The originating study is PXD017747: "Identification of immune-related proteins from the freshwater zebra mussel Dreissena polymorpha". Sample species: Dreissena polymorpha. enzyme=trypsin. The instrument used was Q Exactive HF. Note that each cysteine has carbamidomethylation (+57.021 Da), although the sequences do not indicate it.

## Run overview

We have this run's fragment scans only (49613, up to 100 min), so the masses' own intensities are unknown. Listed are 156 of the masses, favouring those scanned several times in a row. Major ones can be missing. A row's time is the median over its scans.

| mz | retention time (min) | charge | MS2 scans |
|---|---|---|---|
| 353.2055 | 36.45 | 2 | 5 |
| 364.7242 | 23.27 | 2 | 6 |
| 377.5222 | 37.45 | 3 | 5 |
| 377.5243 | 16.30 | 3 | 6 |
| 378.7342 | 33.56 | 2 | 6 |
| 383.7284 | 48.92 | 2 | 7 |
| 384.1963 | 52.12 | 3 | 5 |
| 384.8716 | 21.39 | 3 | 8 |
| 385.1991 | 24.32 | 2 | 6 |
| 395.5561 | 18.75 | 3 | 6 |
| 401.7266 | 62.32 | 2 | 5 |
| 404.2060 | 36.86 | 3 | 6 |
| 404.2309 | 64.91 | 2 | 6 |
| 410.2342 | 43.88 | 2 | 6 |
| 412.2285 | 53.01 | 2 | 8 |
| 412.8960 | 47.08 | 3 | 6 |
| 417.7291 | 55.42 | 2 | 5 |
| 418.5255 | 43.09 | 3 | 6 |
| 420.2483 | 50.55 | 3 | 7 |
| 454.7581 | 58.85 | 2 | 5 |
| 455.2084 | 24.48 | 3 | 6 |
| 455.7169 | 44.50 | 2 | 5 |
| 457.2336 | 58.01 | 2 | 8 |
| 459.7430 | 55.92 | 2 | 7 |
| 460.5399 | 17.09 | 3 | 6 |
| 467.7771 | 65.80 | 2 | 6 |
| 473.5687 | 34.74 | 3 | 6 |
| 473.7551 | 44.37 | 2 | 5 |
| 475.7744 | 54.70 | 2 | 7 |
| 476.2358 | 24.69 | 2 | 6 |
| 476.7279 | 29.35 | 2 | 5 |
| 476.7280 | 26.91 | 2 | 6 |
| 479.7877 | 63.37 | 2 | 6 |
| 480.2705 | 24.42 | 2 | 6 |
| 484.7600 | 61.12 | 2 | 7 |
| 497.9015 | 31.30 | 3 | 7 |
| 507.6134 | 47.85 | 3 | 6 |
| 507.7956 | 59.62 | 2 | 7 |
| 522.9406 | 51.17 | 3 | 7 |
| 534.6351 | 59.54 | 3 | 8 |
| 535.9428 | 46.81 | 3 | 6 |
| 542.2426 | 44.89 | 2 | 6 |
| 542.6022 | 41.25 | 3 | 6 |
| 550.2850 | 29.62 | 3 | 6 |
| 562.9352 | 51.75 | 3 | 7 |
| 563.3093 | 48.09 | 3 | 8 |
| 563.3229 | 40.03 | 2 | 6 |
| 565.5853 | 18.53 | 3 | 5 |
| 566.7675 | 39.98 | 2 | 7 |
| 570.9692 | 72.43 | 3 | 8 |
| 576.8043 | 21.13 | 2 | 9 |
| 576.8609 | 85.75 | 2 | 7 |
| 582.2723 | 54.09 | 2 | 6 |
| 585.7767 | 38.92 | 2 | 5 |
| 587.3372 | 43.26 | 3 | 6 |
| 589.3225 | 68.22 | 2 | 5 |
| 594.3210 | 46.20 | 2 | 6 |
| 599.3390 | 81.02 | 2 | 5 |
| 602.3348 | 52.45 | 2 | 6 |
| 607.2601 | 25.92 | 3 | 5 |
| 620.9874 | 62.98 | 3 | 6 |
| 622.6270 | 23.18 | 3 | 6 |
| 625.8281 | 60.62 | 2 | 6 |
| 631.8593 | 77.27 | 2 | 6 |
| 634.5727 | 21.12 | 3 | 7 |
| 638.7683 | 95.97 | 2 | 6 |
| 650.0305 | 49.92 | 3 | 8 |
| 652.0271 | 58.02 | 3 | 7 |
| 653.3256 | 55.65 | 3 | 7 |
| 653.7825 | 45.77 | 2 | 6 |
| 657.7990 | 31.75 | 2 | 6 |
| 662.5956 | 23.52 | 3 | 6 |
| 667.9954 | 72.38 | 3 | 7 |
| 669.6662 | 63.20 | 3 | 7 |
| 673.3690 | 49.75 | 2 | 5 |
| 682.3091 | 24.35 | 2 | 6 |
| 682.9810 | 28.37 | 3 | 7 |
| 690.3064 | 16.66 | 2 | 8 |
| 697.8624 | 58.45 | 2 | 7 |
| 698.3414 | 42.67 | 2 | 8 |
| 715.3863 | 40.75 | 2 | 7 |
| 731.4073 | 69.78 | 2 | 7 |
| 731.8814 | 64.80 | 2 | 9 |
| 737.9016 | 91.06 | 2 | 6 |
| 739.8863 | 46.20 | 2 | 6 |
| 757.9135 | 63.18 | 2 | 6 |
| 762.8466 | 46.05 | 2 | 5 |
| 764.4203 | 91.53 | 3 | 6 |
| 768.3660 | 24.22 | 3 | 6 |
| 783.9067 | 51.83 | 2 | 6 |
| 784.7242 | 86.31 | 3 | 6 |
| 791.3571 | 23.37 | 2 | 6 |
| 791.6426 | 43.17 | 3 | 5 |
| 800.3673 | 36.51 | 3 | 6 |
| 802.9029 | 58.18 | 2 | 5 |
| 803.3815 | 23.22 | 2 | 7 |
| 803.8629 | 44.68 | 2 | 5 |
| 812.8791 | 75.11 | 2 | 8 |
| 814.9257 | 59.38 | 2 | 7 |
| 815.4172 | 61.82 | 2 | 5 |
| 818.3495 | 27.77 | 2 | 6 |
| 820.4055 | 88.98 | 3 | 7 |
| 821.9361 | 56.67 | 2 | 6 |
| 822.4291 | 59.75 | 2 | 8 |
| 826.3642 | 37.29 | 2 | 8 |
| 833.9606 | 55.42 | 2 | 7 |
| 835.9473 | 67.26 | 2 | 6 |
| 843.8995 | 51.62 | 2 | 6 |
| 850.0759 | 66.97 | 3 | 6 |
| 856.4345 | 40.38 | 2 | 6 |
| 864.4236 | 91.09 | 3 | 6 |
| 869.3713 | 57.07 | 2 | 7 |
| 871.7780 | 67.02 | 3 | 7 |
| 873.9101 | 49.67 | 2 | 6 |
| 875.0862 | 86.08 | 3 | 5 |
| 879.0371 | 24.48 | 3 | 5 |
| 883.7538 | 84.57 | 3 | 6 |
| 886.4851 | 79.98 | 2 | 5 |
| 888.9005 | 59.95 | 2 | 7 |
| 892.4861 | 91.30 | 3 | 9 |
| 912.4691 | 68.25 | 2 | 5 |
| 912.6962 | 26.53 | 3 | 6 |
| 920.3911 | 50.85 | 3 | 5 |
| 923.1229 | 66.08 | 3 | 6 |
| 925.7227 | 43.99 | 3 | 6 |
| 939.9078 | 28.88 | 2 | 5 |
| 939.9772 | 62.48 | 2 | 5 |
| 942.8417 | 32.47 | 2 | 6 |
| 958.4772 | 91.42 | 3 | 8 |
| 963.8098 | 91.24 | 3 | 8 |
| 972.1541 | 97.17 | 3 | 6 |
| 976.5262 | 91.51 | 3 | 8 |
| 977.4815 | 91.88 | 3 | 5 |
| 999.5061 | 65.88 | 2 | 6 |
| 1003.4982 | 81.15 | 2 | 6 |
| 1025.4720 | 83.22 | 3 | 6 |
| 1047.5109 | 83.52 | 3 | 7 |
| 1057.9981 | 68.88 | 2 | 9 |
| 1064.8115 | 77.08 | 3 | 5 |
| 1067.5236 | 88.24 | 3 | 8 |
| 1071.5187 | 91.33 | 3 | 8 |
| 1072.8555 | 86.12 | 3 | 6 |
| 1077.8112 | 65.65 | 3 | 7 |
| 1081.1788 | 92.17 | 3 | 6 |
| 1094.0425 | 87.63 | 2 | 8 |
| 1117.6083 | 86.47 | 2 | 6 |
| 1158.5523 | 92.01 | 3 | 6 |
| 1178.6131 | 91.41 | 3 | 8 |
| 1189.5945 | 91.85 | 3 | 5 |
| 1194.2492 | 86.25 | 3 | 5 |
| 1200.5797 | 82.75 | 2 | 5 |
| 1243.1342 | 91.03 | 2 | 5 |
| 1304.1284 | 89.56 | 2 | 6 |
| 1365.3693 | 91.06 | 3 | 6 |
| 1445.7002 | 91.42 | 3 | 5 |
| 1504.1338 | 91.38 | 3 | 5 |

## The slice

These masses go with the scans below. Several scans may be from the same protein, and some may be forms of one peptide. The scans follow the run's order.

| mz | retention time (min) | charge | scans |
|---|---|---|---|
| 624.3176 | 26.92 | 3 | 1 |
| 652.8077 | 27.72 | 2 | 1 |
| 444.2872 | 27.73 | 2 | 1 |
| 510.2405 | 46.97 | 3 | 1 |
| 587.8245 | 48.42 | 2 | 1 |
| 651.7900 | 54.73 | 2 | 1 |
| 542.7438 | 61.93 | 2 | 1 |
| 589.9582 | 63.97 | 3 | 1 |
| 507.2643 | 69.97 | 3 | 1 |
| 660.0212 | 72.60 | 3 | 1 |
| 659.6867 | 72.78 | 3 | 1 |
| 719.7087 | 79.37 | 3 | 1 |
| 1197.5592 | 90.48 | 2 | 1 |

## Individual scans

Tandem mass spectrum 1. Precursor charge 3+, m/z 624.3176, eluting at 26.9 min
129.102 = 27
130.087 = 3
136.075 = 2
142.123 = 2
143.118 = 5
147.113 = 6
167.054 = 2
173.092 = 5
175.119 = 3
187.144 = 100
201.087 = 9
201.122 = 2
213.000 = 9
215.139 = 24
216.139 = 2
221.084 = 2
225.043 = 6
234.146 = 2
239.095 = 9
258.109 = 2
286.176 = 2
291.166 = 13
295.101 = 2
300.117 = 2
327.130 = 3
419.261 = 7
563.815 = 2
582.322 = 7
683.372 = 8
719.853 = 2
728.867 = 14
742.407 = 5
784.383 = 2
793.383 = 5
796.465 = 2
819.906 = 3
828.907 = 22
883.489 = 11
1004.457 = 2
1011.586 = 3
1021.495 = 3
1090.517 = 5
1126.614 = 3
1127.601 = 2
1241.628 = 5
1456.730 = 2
ID: TLAEGSADDKSLTYKGSK
Estimated probability: 99%
From: Peptidyl-prolyl cis-trans isomerase (DPMN_109591, A0A9D4QN57)
Explained peaks: 129.102 is y1-H2O; 130.087 is y1-NH3; 136.075 is immonium Y; 147.113 is y1; 173.092 is internal-AE-CO; 187.144 is a2; 201.087 is internal-AE; 201.122 is internal-SL; 215.139 is b2; 234.146 is y2; 258.109 is internal-AEG; 286.176 is b3; 291.166 is y3; 419.261 is y4; 563.815 is y10^2+; 582.322 is y5; 683.372 is y6; 728.867 is y14^2+; 784.383 is y15-H2O^2+; 793.383 is y15^2+; 819.906 is y16-H2O^2+; 828.907 is y16^2+; 883.489 is y8; 1011.586 is y9; 1126.614 is y10; 1241.628 is y11; 1456.730 is y14

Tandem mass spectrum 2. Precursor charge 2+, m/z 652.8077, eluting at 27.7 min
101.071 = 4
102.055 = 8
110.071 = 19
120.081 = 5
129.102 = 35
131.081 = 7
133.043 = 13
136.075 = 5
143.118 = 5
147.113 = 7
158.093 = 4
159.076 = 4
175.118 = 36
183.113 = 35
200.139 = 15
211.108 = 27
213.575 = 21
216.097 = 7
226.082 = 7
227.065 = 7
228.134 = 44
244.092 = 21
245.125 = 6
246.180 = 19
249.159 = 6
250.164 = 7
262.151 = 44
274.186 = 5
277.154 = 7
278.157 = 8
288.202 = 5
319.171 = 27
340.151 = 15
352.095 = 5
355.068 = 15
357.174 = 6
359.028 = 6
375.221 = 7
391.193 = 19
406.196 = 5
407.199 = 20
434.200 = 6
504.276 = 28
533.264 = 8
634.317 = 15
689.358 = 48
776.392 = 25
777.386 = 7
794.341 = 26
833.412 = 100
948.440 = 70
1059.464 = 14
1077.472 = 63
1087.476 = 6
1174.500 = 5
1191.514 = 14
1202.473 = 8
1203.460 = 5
ID: LNEDGSGQLESR
Estimated probability: 99%
From: Uncharacterized protein (DPMN_135413, A0A9D4JCT8)
Explained peaks: 101.071 is immonium Q; 102.055 is immonium E; 158.093 is y1-NH3; 175.118 is y1; 200.139 is a2; 211.108 is b2-NH3; 216.097 is internal-NE-CO; 226.082 is internal-NE-H2O; 228.134 is b2; 244.092 is internal-NE; 245.125 is y2-NH3; 262.151 is y2; 340.151 is b3-NH3; 357.174 is b3; 391.193 is y3; 504.276 is y4; 689.358 is y6; 776.392 is y7; 833.412 is y8; 948.440 is y9; 1059.464 is y10-H2O; 1077.472 is y10; 1174.500 is y11-NH3; 1191.514 is y11

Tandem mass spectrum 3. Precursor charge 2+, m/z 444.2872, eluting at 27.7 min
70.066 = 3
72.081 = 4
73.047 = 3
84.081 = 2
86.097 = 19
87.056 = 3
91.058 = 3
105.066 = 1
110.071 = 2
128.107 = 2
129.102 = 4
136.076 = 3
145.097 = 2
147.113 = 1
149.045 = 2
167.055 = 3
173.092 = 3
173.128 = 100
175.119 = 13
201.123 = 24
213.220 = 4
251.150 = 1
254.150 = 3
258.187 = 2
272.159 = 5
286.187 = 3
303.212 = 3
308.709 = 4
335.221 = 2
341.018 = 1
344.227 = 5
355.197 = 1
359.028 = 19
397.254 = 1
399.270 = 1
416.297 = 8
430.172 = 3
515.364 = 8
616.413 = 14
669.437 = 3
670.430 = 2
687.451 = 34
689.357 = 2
ID: SIATVIKR
Estimated probability: 99%
From: Uncharacterized protein (DPMN_154730, A0A9D4FLN7)
Explained peaks: 72.081 is immonium V; 84.081 is immonium K-NH3; 86.097 is immonium L/I; 145.097 is internal-AT-CO; 173.092 is internal-AT; 173.128 is a2; 175.119 is y1; 201.123 is b2; 254.150 is b3-H2O; 258.187 is y4^2+; 272.159 is b3; 286.187 is y2-NH3; 303.212 is y2; 308.709 is y5^2+; 335.221 is y6-H2O^2+; 344.227 is y6^2+; 355.197 is b4-H2O; 399.270 is y3-NH3; 416.297 is y3; 515.364 is y4; 616.413 is y5; 669.437 is y6-H2O; 670.430 is y6-NH3; 687.451 is y6

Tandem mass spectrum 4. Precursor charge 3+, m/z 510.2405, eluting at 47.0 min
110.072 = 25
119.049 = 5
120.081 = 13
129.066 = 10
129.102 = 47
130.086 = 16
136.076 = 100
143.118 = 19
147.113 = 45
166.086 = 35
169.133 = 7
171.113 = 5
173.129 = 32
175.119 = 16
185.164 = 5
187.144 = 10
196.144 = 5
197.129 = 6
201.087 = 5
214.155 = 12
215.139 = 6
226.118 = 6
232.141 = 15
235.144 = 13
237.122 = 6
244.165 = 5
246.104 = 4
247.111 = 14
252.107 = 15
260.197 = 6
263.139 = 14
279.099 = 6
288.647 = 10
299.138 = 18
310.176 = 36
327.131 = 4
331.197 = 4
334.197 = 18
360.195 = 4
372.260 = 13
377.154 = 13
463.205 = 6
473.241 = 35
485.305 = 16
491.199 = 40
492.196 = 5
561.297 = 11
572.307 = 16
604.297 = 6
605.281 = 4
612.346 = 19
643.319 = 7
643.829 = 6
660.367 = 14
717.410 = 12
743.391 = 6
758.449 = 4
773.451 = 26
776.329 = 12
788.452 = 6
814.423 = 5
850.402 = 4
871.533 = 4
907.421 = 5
ID: EQHNIGDYVYYK
Estimated probability: 99%
From: Uncharacterized protein (DPMN_135413, A0A9D4JCT8)
Explained peaks: 110.072 is immonium H; 129.102 is y1-H2O; 130.086 is y1-NH3; 136.076 is immonium Y; 147.113 is y1; 237.122 is y3^2+; 246.104 is b4-H2O^2+; 310.176 is y2; 377.154 is b3-H2O; 473.241 is y3; 491.199 is b4-H2O; 572.307 is y4; 776.329 is b7-H2O; 850.402 is y6; 907.421 is y7

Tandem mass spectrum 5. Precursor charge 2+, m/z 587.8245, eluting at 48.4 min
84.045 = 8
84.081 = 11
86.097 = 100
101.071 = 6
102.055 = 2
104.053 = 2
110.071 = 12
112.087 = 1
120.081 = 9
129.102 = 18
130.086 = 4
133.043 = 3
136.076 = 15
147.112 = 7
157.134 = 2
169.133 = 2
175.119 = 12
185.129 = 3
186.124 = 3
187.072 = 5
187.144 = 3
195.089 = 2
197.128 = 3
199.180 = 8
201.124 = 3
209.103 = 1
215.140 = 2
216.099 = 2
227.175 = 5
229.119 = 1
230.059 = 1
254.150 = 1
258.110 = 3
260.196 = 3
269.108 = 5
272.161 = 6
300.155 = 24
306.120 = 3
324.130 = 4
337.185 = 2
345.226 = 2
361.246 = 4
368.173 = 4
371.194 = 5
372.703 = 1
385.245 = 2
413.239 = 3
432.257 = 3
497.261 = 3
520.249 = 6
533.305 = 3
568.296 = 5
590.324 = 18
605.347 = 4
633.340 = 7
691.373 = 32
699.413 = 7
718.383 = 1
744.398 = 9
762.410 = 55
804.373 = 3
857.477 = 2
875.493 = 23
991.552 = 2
ID: ADIIATGTSGIR
Estimated probability: 99%
From: Uncharacterized protein (DPMN_154730, A0A9D4FLN7)
Explained peaks: 86.097 is immonium L/I; 112.087 is immonium R-NH3; 157.134 is internal-IA-CO; 175.119 is y1; 185.129 is internal-IA; 187.072 is b2; 199.180 is internal-II-CO; 201.124 is internal-DI-CO; 227.175 is internal-II; 229.119 is internal-DI; 272.161 is a3; 300.155 is b3; 337.185 is y7-H2O^2+; 345.226 is y3; 372.703 is y8-H2O^2+; 385.245 is a4; 413.239 is b4; 432.257 is y4; 533.305 is y5; 590.324 is y6; 691.373 is y7; 744.398 is y8-H2O; 762.410 is y8; 857.477 is y9-H2O; 875.493 is y9

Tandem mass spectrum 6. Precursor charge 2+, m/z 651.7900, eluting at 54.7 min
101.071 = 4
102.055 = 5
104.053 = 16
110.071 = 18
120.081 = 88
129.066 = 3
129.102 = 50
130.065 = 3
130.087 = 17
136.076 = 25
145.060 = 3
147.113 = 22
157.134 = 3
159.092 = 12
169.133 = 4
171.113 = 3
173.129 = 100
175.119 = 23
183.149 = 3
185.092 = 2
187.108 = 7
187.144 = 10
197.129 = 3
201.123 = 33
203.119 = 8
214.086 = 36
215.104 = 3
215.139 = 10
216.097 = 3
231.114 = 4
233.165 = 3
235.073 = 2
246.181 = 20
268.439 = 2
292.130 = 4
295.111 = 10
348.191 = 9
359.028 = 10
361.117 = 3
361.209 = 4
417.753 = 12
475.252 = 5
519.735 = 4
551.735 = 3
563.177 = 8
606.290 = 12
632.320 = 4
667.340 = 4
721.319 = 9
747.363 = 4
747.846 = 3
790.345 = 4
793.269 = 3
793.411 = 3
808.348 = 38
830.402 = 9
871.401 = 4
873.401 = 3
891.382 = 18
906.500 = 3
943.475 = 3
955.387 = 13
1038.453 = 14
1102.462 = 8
ID: SLFM(ox)SDMNDVK
Estimated probability: 99%
From: Uncharacterized protein (DPMN_154730, A0A9D4FLN7)
Explained peaks: 104.053 is immonium M; 120.081 is immonium F; 129.102 is y1-H2O; 130.087 is y1-NH3; 147.113 is y1; 173.129 is a2; 187.108 is internal-DV-CO; 201.123 is b2; 215.104 is internal-DV; 235.073 is internal-M(ox)S; 246.181 is y2; 295.111 is internal-FM(ox); 348.191 is b3; 361.117 is internal-DMN; 361.209 is y3; 475.252 is y4; 519.735 is y9-CH4SO^2+; 551.735 is y9^2+; 606.290 is y5; 721.319 is y6; 790.345 is y7-H2O; 808.348 is y7; 891.382 is y8-CH4SO; 955.387 is y8; 1038.453 is y9-CH4SO; 1102.462 is y9

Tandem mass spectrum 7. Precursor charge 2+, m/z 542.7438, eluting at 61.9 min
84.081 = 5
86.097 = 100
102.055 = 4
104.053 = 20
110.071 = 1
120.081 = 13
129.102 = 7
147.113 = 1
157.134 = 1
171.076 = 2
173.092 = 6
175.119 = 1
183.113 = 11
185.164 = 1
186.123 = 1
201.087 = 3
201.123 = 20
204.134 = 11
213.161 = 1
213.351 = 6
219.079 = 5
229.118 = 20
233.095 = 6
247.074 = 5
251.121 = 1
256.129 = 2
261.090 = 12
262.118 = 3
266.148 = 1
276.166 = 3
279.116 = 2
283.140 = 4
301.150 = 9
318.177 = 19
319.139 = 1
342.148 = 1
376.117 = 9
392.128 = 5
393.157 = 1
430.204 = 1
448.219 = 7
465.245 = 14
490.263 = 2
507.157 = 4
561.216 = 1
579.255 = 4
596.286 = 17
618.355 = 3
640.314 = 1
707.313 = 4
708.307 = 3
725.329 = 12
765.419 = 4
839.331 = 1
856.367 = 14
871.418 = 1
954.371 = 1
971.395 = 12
ID: IDMEMFNGK
Estimated probability: 99%
From: Fibrinogen C-terminal domain-containing protein (DPMN_145812, A0A9D4J1J3)
Explained peaks: 84.081 is immonium K-NH3; 86.097 is immonium L/I; 102.055 is immonium E; 104.053 is immonium M; 120.081 is immonium F; 129.102 is y1-H2O; 147.113 is y1; 186.123 is y2-H2O; 201.123 is a2; 204.134 is y2; 219.079 is internal-DM-CO; 229.118 is b2; 233.095 is internal-ME-CO; 247.074 is internal-DM; 251.121 is internal-MF-CO; 261.090 is internal-ME; 262.118 is internal-FN; 279.116 is internal-MF; 301.150 is y3-NH3; 318.177 is y3; 319.139 is internal-FNG; 342.148 is b3-H2O; 376.117 is internal-DME; 392.128 is internal-MEM; 393.157 is internal-MFN; 448.219 is y4-NH3; 465.245 is y4; 507.157 is internal-DMEM; 579.255 is y5-NH3; 596.286 is y5; 707.313 is y6-H2O; 708.307 is y6-NH3; 725.329 is y6; 856.367 is y7; 954.371 is y8-NH3; 971.395 is y8

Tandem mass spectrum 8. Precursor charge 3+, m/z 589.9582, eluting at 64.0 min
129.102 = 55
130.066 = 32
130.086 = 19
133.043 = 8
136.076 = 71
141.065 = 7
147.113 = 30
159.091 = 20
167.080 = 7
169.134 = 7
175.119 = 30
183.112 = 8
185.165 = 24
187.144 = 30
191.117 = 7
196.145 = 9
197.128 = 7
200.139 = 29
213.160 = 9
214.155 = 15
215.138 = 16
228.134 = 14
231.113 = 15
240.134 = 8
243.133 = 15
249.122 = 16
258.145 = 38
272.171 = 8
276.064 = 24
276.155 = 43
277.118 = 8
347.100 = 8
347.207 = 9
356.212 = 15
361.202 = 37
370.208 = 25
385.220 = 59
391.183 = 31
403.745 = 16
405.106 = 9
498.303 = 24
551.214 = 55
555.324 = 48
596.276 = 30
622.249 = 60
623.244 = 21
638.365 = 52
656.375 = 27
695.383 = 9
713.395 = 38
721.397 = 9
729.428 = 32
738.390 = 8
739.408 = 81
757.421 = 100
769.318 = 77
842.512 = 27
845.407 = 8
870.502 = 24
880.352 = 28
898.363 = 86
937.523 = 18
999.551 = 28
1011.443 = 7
ID: RIDIGTTIEFACDEK
Estimated probability: 99%
From: Uncharacterized protein (DPMN_154730, A0A9D4FLN7)
Explained peaks: 129.102 is y1-H2O; 130.066 is y2-NH3^2+; 130.086 is y1-NH3; 133.043 is immonium C(cam); 147.113 is y1; 187.144 is internal-TI-CO; 197.128 is internal-TI-H2O; 215.138 is internal-TI; 243.133 is internal-IE; 249.122 is internal-EF-CO; 258.145 is y2-H2O; 276.064 is internal-CD; 276.155 is y2; 277.118 is internal-EF; 347.100 is internal-ACD; 370.208 is b7-H2O^2+; 385.220 is b3; 391.183 is y3; 405.106 is internal-CDE; 498.303 is b4; 551.214 is y4; 555.324 is b5; 622.249 is y5; 638.365 is b6-H2O; 656.375 is b6; 729.428 is a7; 739.408 is b7-H2O; 757.421 is b7; 769.318 is y6; 842.512 is a8; 870.502 is b8; 880.352 is y7-H2O; 898.363 is y7; 999.551 is b9; 1011.443 is y8

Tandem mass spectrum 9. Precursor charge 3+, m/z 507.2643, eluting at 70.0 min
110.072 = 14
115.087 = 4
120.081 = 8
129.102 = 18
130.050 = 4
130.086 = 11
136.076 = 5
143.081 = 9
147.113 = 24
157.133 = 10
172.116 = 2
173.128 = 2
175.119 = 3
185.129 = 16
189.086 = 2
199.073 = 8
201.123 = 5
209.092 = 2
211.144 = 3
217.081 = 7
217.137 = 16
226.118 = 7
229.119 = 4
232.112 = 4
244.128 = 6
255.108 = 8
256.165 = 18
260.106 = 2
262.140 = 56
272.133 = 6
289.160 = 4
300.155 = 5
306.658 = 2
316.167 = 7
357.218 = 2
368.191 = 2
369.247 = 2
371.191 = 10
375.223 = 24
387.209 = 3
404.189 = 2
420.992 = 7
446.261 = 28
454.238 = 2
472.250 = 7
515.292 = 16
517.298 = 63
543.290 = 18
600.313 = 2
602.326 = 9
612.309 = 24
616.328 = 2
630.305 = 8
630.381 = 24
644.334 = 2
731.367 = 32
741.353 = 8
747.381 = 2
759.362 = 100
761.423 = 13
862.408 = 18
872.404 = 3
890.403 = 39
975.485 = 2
ID: DRLSASEMIAALN(deam)K
Estimated probability: 99%
From: Uncharacterized protein (DPMN_154730, A0A9D4FLN7)
Explained peaks: 115.087 is internal-AA-CO; 129.102 is y1-H2O; 130.086 is y1-NH3; 143.081 is internal-AA; 147.113 is y1; 157.133 is internal-IA-CO; 173.128 is internal-LS-CO; 185.129 is internal-IA; 189.086 is internal-SE-CO; 199.073 is internal-SE-H2O; 201.123 is internal-LS; 217.081 is internal-SE; 229.119 is internal-LN(deam); 244.128 is y2-H2O; 255.108 is b2-NH3; 256.165 is internal-IAA; 262.140 is y2; 272.133 is b2; 300.155 is internal-ALN(deam); 306.658 is b6-H2O^2+; 316.167 is internal-MIA; 368.191 is b3-NH3; 369.247 is internal-IAAL; 371.191 is internal-AALN(deam); 375.223 is y3; 387.209 is internal-MIAA; 446.261 is y4; 454.238 is b4-H2O; 472.250 is b4; 515.292 is a5; 517.298 is y5; 543.290 is b5; 612.309 is b6-H2O; 630.381 is y6; 731.367 is a7; 741.353 is b7-H2O; 759.362 is b7; 761.423 is y7; 862.408 is a8; 890.403 is b8

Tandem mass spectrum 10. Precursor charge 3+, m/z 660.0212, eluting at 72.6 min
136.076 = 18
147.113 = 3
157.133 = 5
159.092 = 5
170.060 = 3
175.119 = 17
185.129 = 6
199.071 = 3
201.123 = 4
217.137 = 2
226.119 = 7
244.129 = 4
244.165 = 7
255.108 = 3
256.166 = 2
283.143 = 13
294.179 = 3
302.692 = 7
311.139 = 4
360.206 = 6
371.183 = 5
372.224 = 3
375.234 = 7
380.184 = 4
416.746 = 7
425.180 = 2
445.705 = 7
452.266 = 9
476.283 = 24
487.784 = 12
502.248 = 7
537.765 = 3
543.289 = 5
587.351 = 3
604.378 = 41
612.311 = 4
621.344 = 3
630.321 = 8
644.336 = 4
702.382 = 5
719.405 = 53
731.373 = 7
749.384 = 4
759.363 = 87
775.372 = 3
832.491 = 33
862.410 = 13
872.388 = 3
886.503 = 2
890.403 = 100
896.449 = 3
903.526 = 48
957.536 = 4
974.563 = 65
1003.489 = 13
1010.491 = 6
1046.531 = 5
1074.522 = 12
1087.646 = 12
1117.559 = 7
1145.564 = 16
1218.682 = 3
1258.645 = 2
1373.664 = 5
ID: DRLSASEMIAALN(deam)KTSLR as its M+1 isotope
Estimated probability: 90%
From: Uncharacterized protein (DPMN_154730, A0A9D4FLN7)
Explained peaks: 157.133 is internal-IA-CO; 175.119 is y1; 185.129 is internal-IA; 201.123 is internal-LS; 244.129 is internal-N(deam)K; 255.108 is b2-NH3; 256.166 is internal-IAA; 294.179 is y5-NH3^2+; 302.692 is y5^2+; 360.206 is y6^2+; 371.183 is b7-H2O^2+; 375.234 is y3; 380.184 is b7^2+; 416.746 is y7^2+; 445.705 is b8^2+; 452.266 is y8^2+; 476.283 is y4; 487.784 is y9^2+; 502.248 is b9^2+; 537.765 is b10^2+; 543.289 is b5; 587.351 is y5-NH3; 604.378 is y5; 612.311 is b6-H2O; 621.344 is y17^3+; 630.321 is b6; 702.382 is y6-NH3; 719.405 is y6; 731.373 is a7; 759.363 is b7; 832.491 is y7; 862.410 is a8; 872.388 is b8-H2O; 886.503 is y8-NH3; 890.403 is b8; 903.526 is y8; 957.536 is y9-NH3; 974.563 is y9; 1003.489 is b9; 1046.531 is a10; 1074.522 is b10; 1087.646 is y10; 1117.559 is a11; 1145.564 is b11; 1218.682 is y11; 1258.645 is b12; 1373.664 is b13

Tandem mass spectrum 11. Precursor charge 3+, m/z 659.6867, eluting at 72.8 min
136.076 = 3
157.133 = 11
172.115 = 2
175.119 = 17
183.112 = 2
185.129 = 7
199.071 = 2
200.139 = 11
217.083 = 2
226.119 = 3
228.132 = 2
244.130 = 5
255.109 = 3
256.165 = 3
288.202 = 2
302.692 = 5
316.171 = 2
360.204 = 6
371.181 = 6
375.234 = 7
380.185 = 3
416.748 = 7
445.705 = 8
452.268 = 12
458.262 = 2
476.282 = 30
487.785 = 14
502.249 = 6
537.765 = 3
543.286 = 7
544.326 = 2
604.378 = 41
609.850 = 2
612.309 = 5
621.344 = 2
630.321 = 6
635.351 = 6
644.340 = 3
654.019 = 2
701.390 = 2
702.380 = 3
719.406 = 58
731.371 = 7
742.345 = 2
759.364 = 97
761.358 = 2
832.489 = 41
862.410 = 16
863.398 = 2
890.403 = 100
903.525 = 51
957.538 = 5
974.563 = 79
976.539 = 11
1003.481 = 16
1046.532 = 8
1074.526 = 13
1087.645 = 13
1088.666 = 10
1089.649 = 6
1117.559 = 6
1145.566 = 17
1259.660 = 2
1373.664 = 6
Compared with scan 9, the neutral mass is about 457.27 Da heavier. The peaks in common include scan 9's b5, b7 and b8. Moved by the same mass: scan 9's y1 to 604.378 (y5 here), y2 to 719.406 (y6 here), y3 to 832.489 (y7 here), y4 to 903.525 (y8 here), y5 to 974.563 (y9 here).
ID: DRLSASEMIAALN(deam)KTSLR
Estimated probability: 99%
From: Uncharacterized protein (DPMN_154730, A0A9D4FLN7)
Explained peaks: 157.133 is internal-IA-CO; 175.119 is y1; 185.129 is internal-IA; 199.071 is internal-SE-H2O; 217.083 is internal-SE; 244.130 is internal-N(deam)K; 255.109 is b2-NH3; 256.165 is internal-IAA; 288.202 is y2; 302.692 is y5^2+; 316.171 is internal-MIA; 360.204 is y6^2+; 371.181 is b7-H2O^2+; 375.234 is y3; 380.185 is b7^2+; 416.748 is y7^2+; 445.705 is b8^2+; 452.268 is y8^2+; 458.262 is internal-LN(deam)KT; 476.282 is y4; 487.785 is y9^2+; 502.249 is b9^2+; 537.765 is b10^2+; 543.286 is b5; 544.326 is y10^2+; 604.378 is y5; 609.850 is y11^2+; 612.309 is b6-H2O; 621.344 is y17^3+; 630.321 is b6; 701.390 is y6-H2O; 702.380 is y6-NH3; 719.406 is y6; 731.371 is a7; 759.364 is b7; 832.489 is y7; 862.410 is a8; 890.403 is b8; 903.525 is y8; 957.538 is y9-NH3; 974.563 is y9; 1003.481 is b9; 1046.532 is a10; 1074.526 is b10; 1087.645 is y10; 1117.559 is a11; 1145.566 is b11; 1373.664 is b13

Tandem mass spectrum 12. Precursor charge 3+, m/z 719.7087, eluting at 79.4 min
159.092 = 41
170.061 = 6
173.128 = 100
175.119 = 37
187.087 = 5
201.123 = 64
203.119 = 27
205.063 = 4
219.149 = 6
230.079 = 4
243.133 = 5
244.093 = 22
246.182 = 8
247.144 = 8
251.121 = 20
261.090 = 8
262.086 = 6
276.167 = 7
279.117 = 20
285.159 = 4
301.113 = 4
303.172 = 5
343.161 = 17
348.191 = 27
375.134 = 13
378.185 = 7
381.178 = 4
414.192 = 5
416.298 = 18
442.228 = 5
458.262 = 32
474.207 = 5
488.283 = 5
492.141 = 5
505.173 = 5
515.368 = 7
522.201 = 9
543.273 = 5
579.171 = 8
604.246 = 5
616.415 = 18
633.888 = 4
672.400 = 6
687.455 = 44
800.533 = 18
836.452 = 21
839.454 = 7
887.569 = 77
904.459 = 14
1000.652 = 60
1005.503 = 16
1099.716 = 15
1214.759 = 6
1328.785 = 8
ID: SLFMSDMN(deam)DVKSIATVIKR as its M+1 isotope
Estimated probability: 70%
Could also be: SLFMSDMNDVKSIATVIKR as its M+2 isotope (20%)
The extra dalton could be deamidation or an isotope peak.
From: Uncharacterized protein (DPMN_154730, A0A9D4FLN7)
Explained peaks (top candidate): 173.128 is a2; 175.119 is y1; 201.123 is b2; 251.121 is internal-FM-CO; 279.117 is internal-FM; 348.191 is b3; 416.298 is y3; 515.368 is y4; 616.415 is y5; 687.455 is y6; 800.533 is y7; 839.454 is y15^2+; 887.569 is y8

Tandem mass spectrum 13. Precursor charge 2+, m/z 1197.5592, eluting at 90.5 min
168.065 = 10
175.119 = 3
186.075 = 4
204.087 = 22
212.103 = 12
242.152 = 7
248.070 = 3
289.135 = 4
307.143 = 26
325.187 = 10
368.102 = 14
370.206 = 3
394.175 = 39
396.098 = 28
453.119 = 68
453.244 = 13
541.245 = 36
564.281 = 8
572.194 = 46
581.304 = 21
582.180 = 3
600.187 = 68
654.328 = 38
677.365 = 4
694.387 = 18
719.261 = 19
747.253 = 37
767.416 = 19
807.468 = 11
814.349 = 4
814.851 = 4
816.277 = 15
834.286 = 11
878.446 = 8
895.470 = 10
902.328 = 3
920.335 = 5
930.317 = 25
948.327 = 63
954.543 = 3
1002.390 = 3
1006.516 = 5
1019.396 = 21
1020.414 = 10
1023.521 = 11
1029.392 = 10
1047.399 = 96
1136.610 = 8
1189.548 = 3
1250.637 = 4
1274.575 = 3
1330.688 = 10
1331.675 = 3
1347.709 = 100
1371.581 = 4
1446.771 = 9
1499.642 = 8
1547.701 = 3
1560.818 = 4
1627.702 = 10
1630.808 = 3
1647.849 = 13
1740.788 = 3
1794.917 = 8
ID: CDHGFFSNVPNLQE(-h2o)ILFSCK
Estimated probability: 35%
From: Uncharacterized protein (DPMN_154730, A0A9D4FLN7), if the peptide is right
Explained peaks: 248.070 is a2; 289.135 is y2-H2O; 307.143 is y2; 325.187 is internal-PNL; 394.175 is y3; 453.244 is internal-PNLQ; 541.245 is y4; 564.281 is internal-PNLQE(-h2o); 654.328 is y5; 677.365 is internal-PNLQE(-h2o)I; 767.416 is y6; 814.349 is b14^2+; 814.851 is b14^2+ 13C; 878.446 is y7; 948.327 is b8-NH3; 1006.516 is y8; 1047.399 is b9-NH3; 1330.688 is y11; 1371.581 is b12-NH3; 1499.642 is b13-NH3; 1627.702 is b14; 1630.808 is y14; 1740.788 is b15

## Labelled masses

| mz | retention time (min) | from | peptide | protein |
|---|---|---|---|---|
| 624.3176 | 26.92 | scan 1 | TLAEGSADDKSLTYKGSK | Peptidyl-prolyl cis-trans isomerase (A0A9D4QN57) |
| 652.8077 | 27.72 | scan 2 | LNEDGSGQLESR | Uncharacterized protein (A0A9D4JCT8) |
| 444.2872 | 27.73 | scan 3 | SIATVIKR | Uncharacterized protein (A0A9D4FLN7) |
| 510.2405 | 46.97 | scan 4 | EQHNIGDYVYYK | Uncharacterized protein (A0A9D4JCT8) |
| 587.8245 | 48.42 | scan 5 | ADIIATGTSGIR | Uncharacterized protein (A0A9D4FLN7) |
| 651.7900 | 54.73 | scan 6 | SLFM(ox)SDMNDVK | Uncharacterized protein (A0A9D4FLN7) |
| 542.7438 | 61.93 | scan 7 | IDMEMFNGK | Fibrinogen C-terminal domain-containing protein (A0A9D4J1J3) |
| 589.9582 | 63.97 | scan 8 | RIDIGTTIEFACDEK | Uncharacterized protein (A0A9D4FLN7) |
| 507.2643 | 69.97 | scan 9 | DRLSASEMIAALN(deam)K | Uncharacterized protein (A0A9D4FLN7) |
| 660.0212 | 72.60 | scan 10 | DRLSASEMIAALN(deam)KTSLR as its M+1 isotope | Uncharacterized protein (A0A9D4FLN7) |
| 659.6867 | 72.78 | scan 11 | DRLSASEMIAALN(deam)KTSLR | Uncharacterized protein (A0A9D4FLN7) |
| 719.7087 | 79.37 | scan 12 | SLFMSDMN(deam)DVKSIATVIKR as its M+1 isotope (uncertain) | Uncharacterized protein (A0A9D4FLN7) |
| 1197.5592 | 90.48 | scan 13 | CDHGFFSNVPNLQE(-h2o)ILFSCK (only a guess) | Uncharacterized protein (A0A9D4FLN7), if the peptide is right |

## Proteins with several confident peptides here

- Scans 2 and 4: 2 peptides of Uncharacterized protein (DPMN_135413, A0A9D4JCT8). These scans cover residues 56-67 and 119-130 of its 186 residues.
- Scans 3, 5, 6, 8, 9, 10, 11 and 12: 7 peptides of Uncharacterized protein (DPMN_154730, A0A9D4FLN7). These scans cover residues 367-381, 410-428, 514-531 and 552-563 of its 641 residues. Scan 13 may belong here too.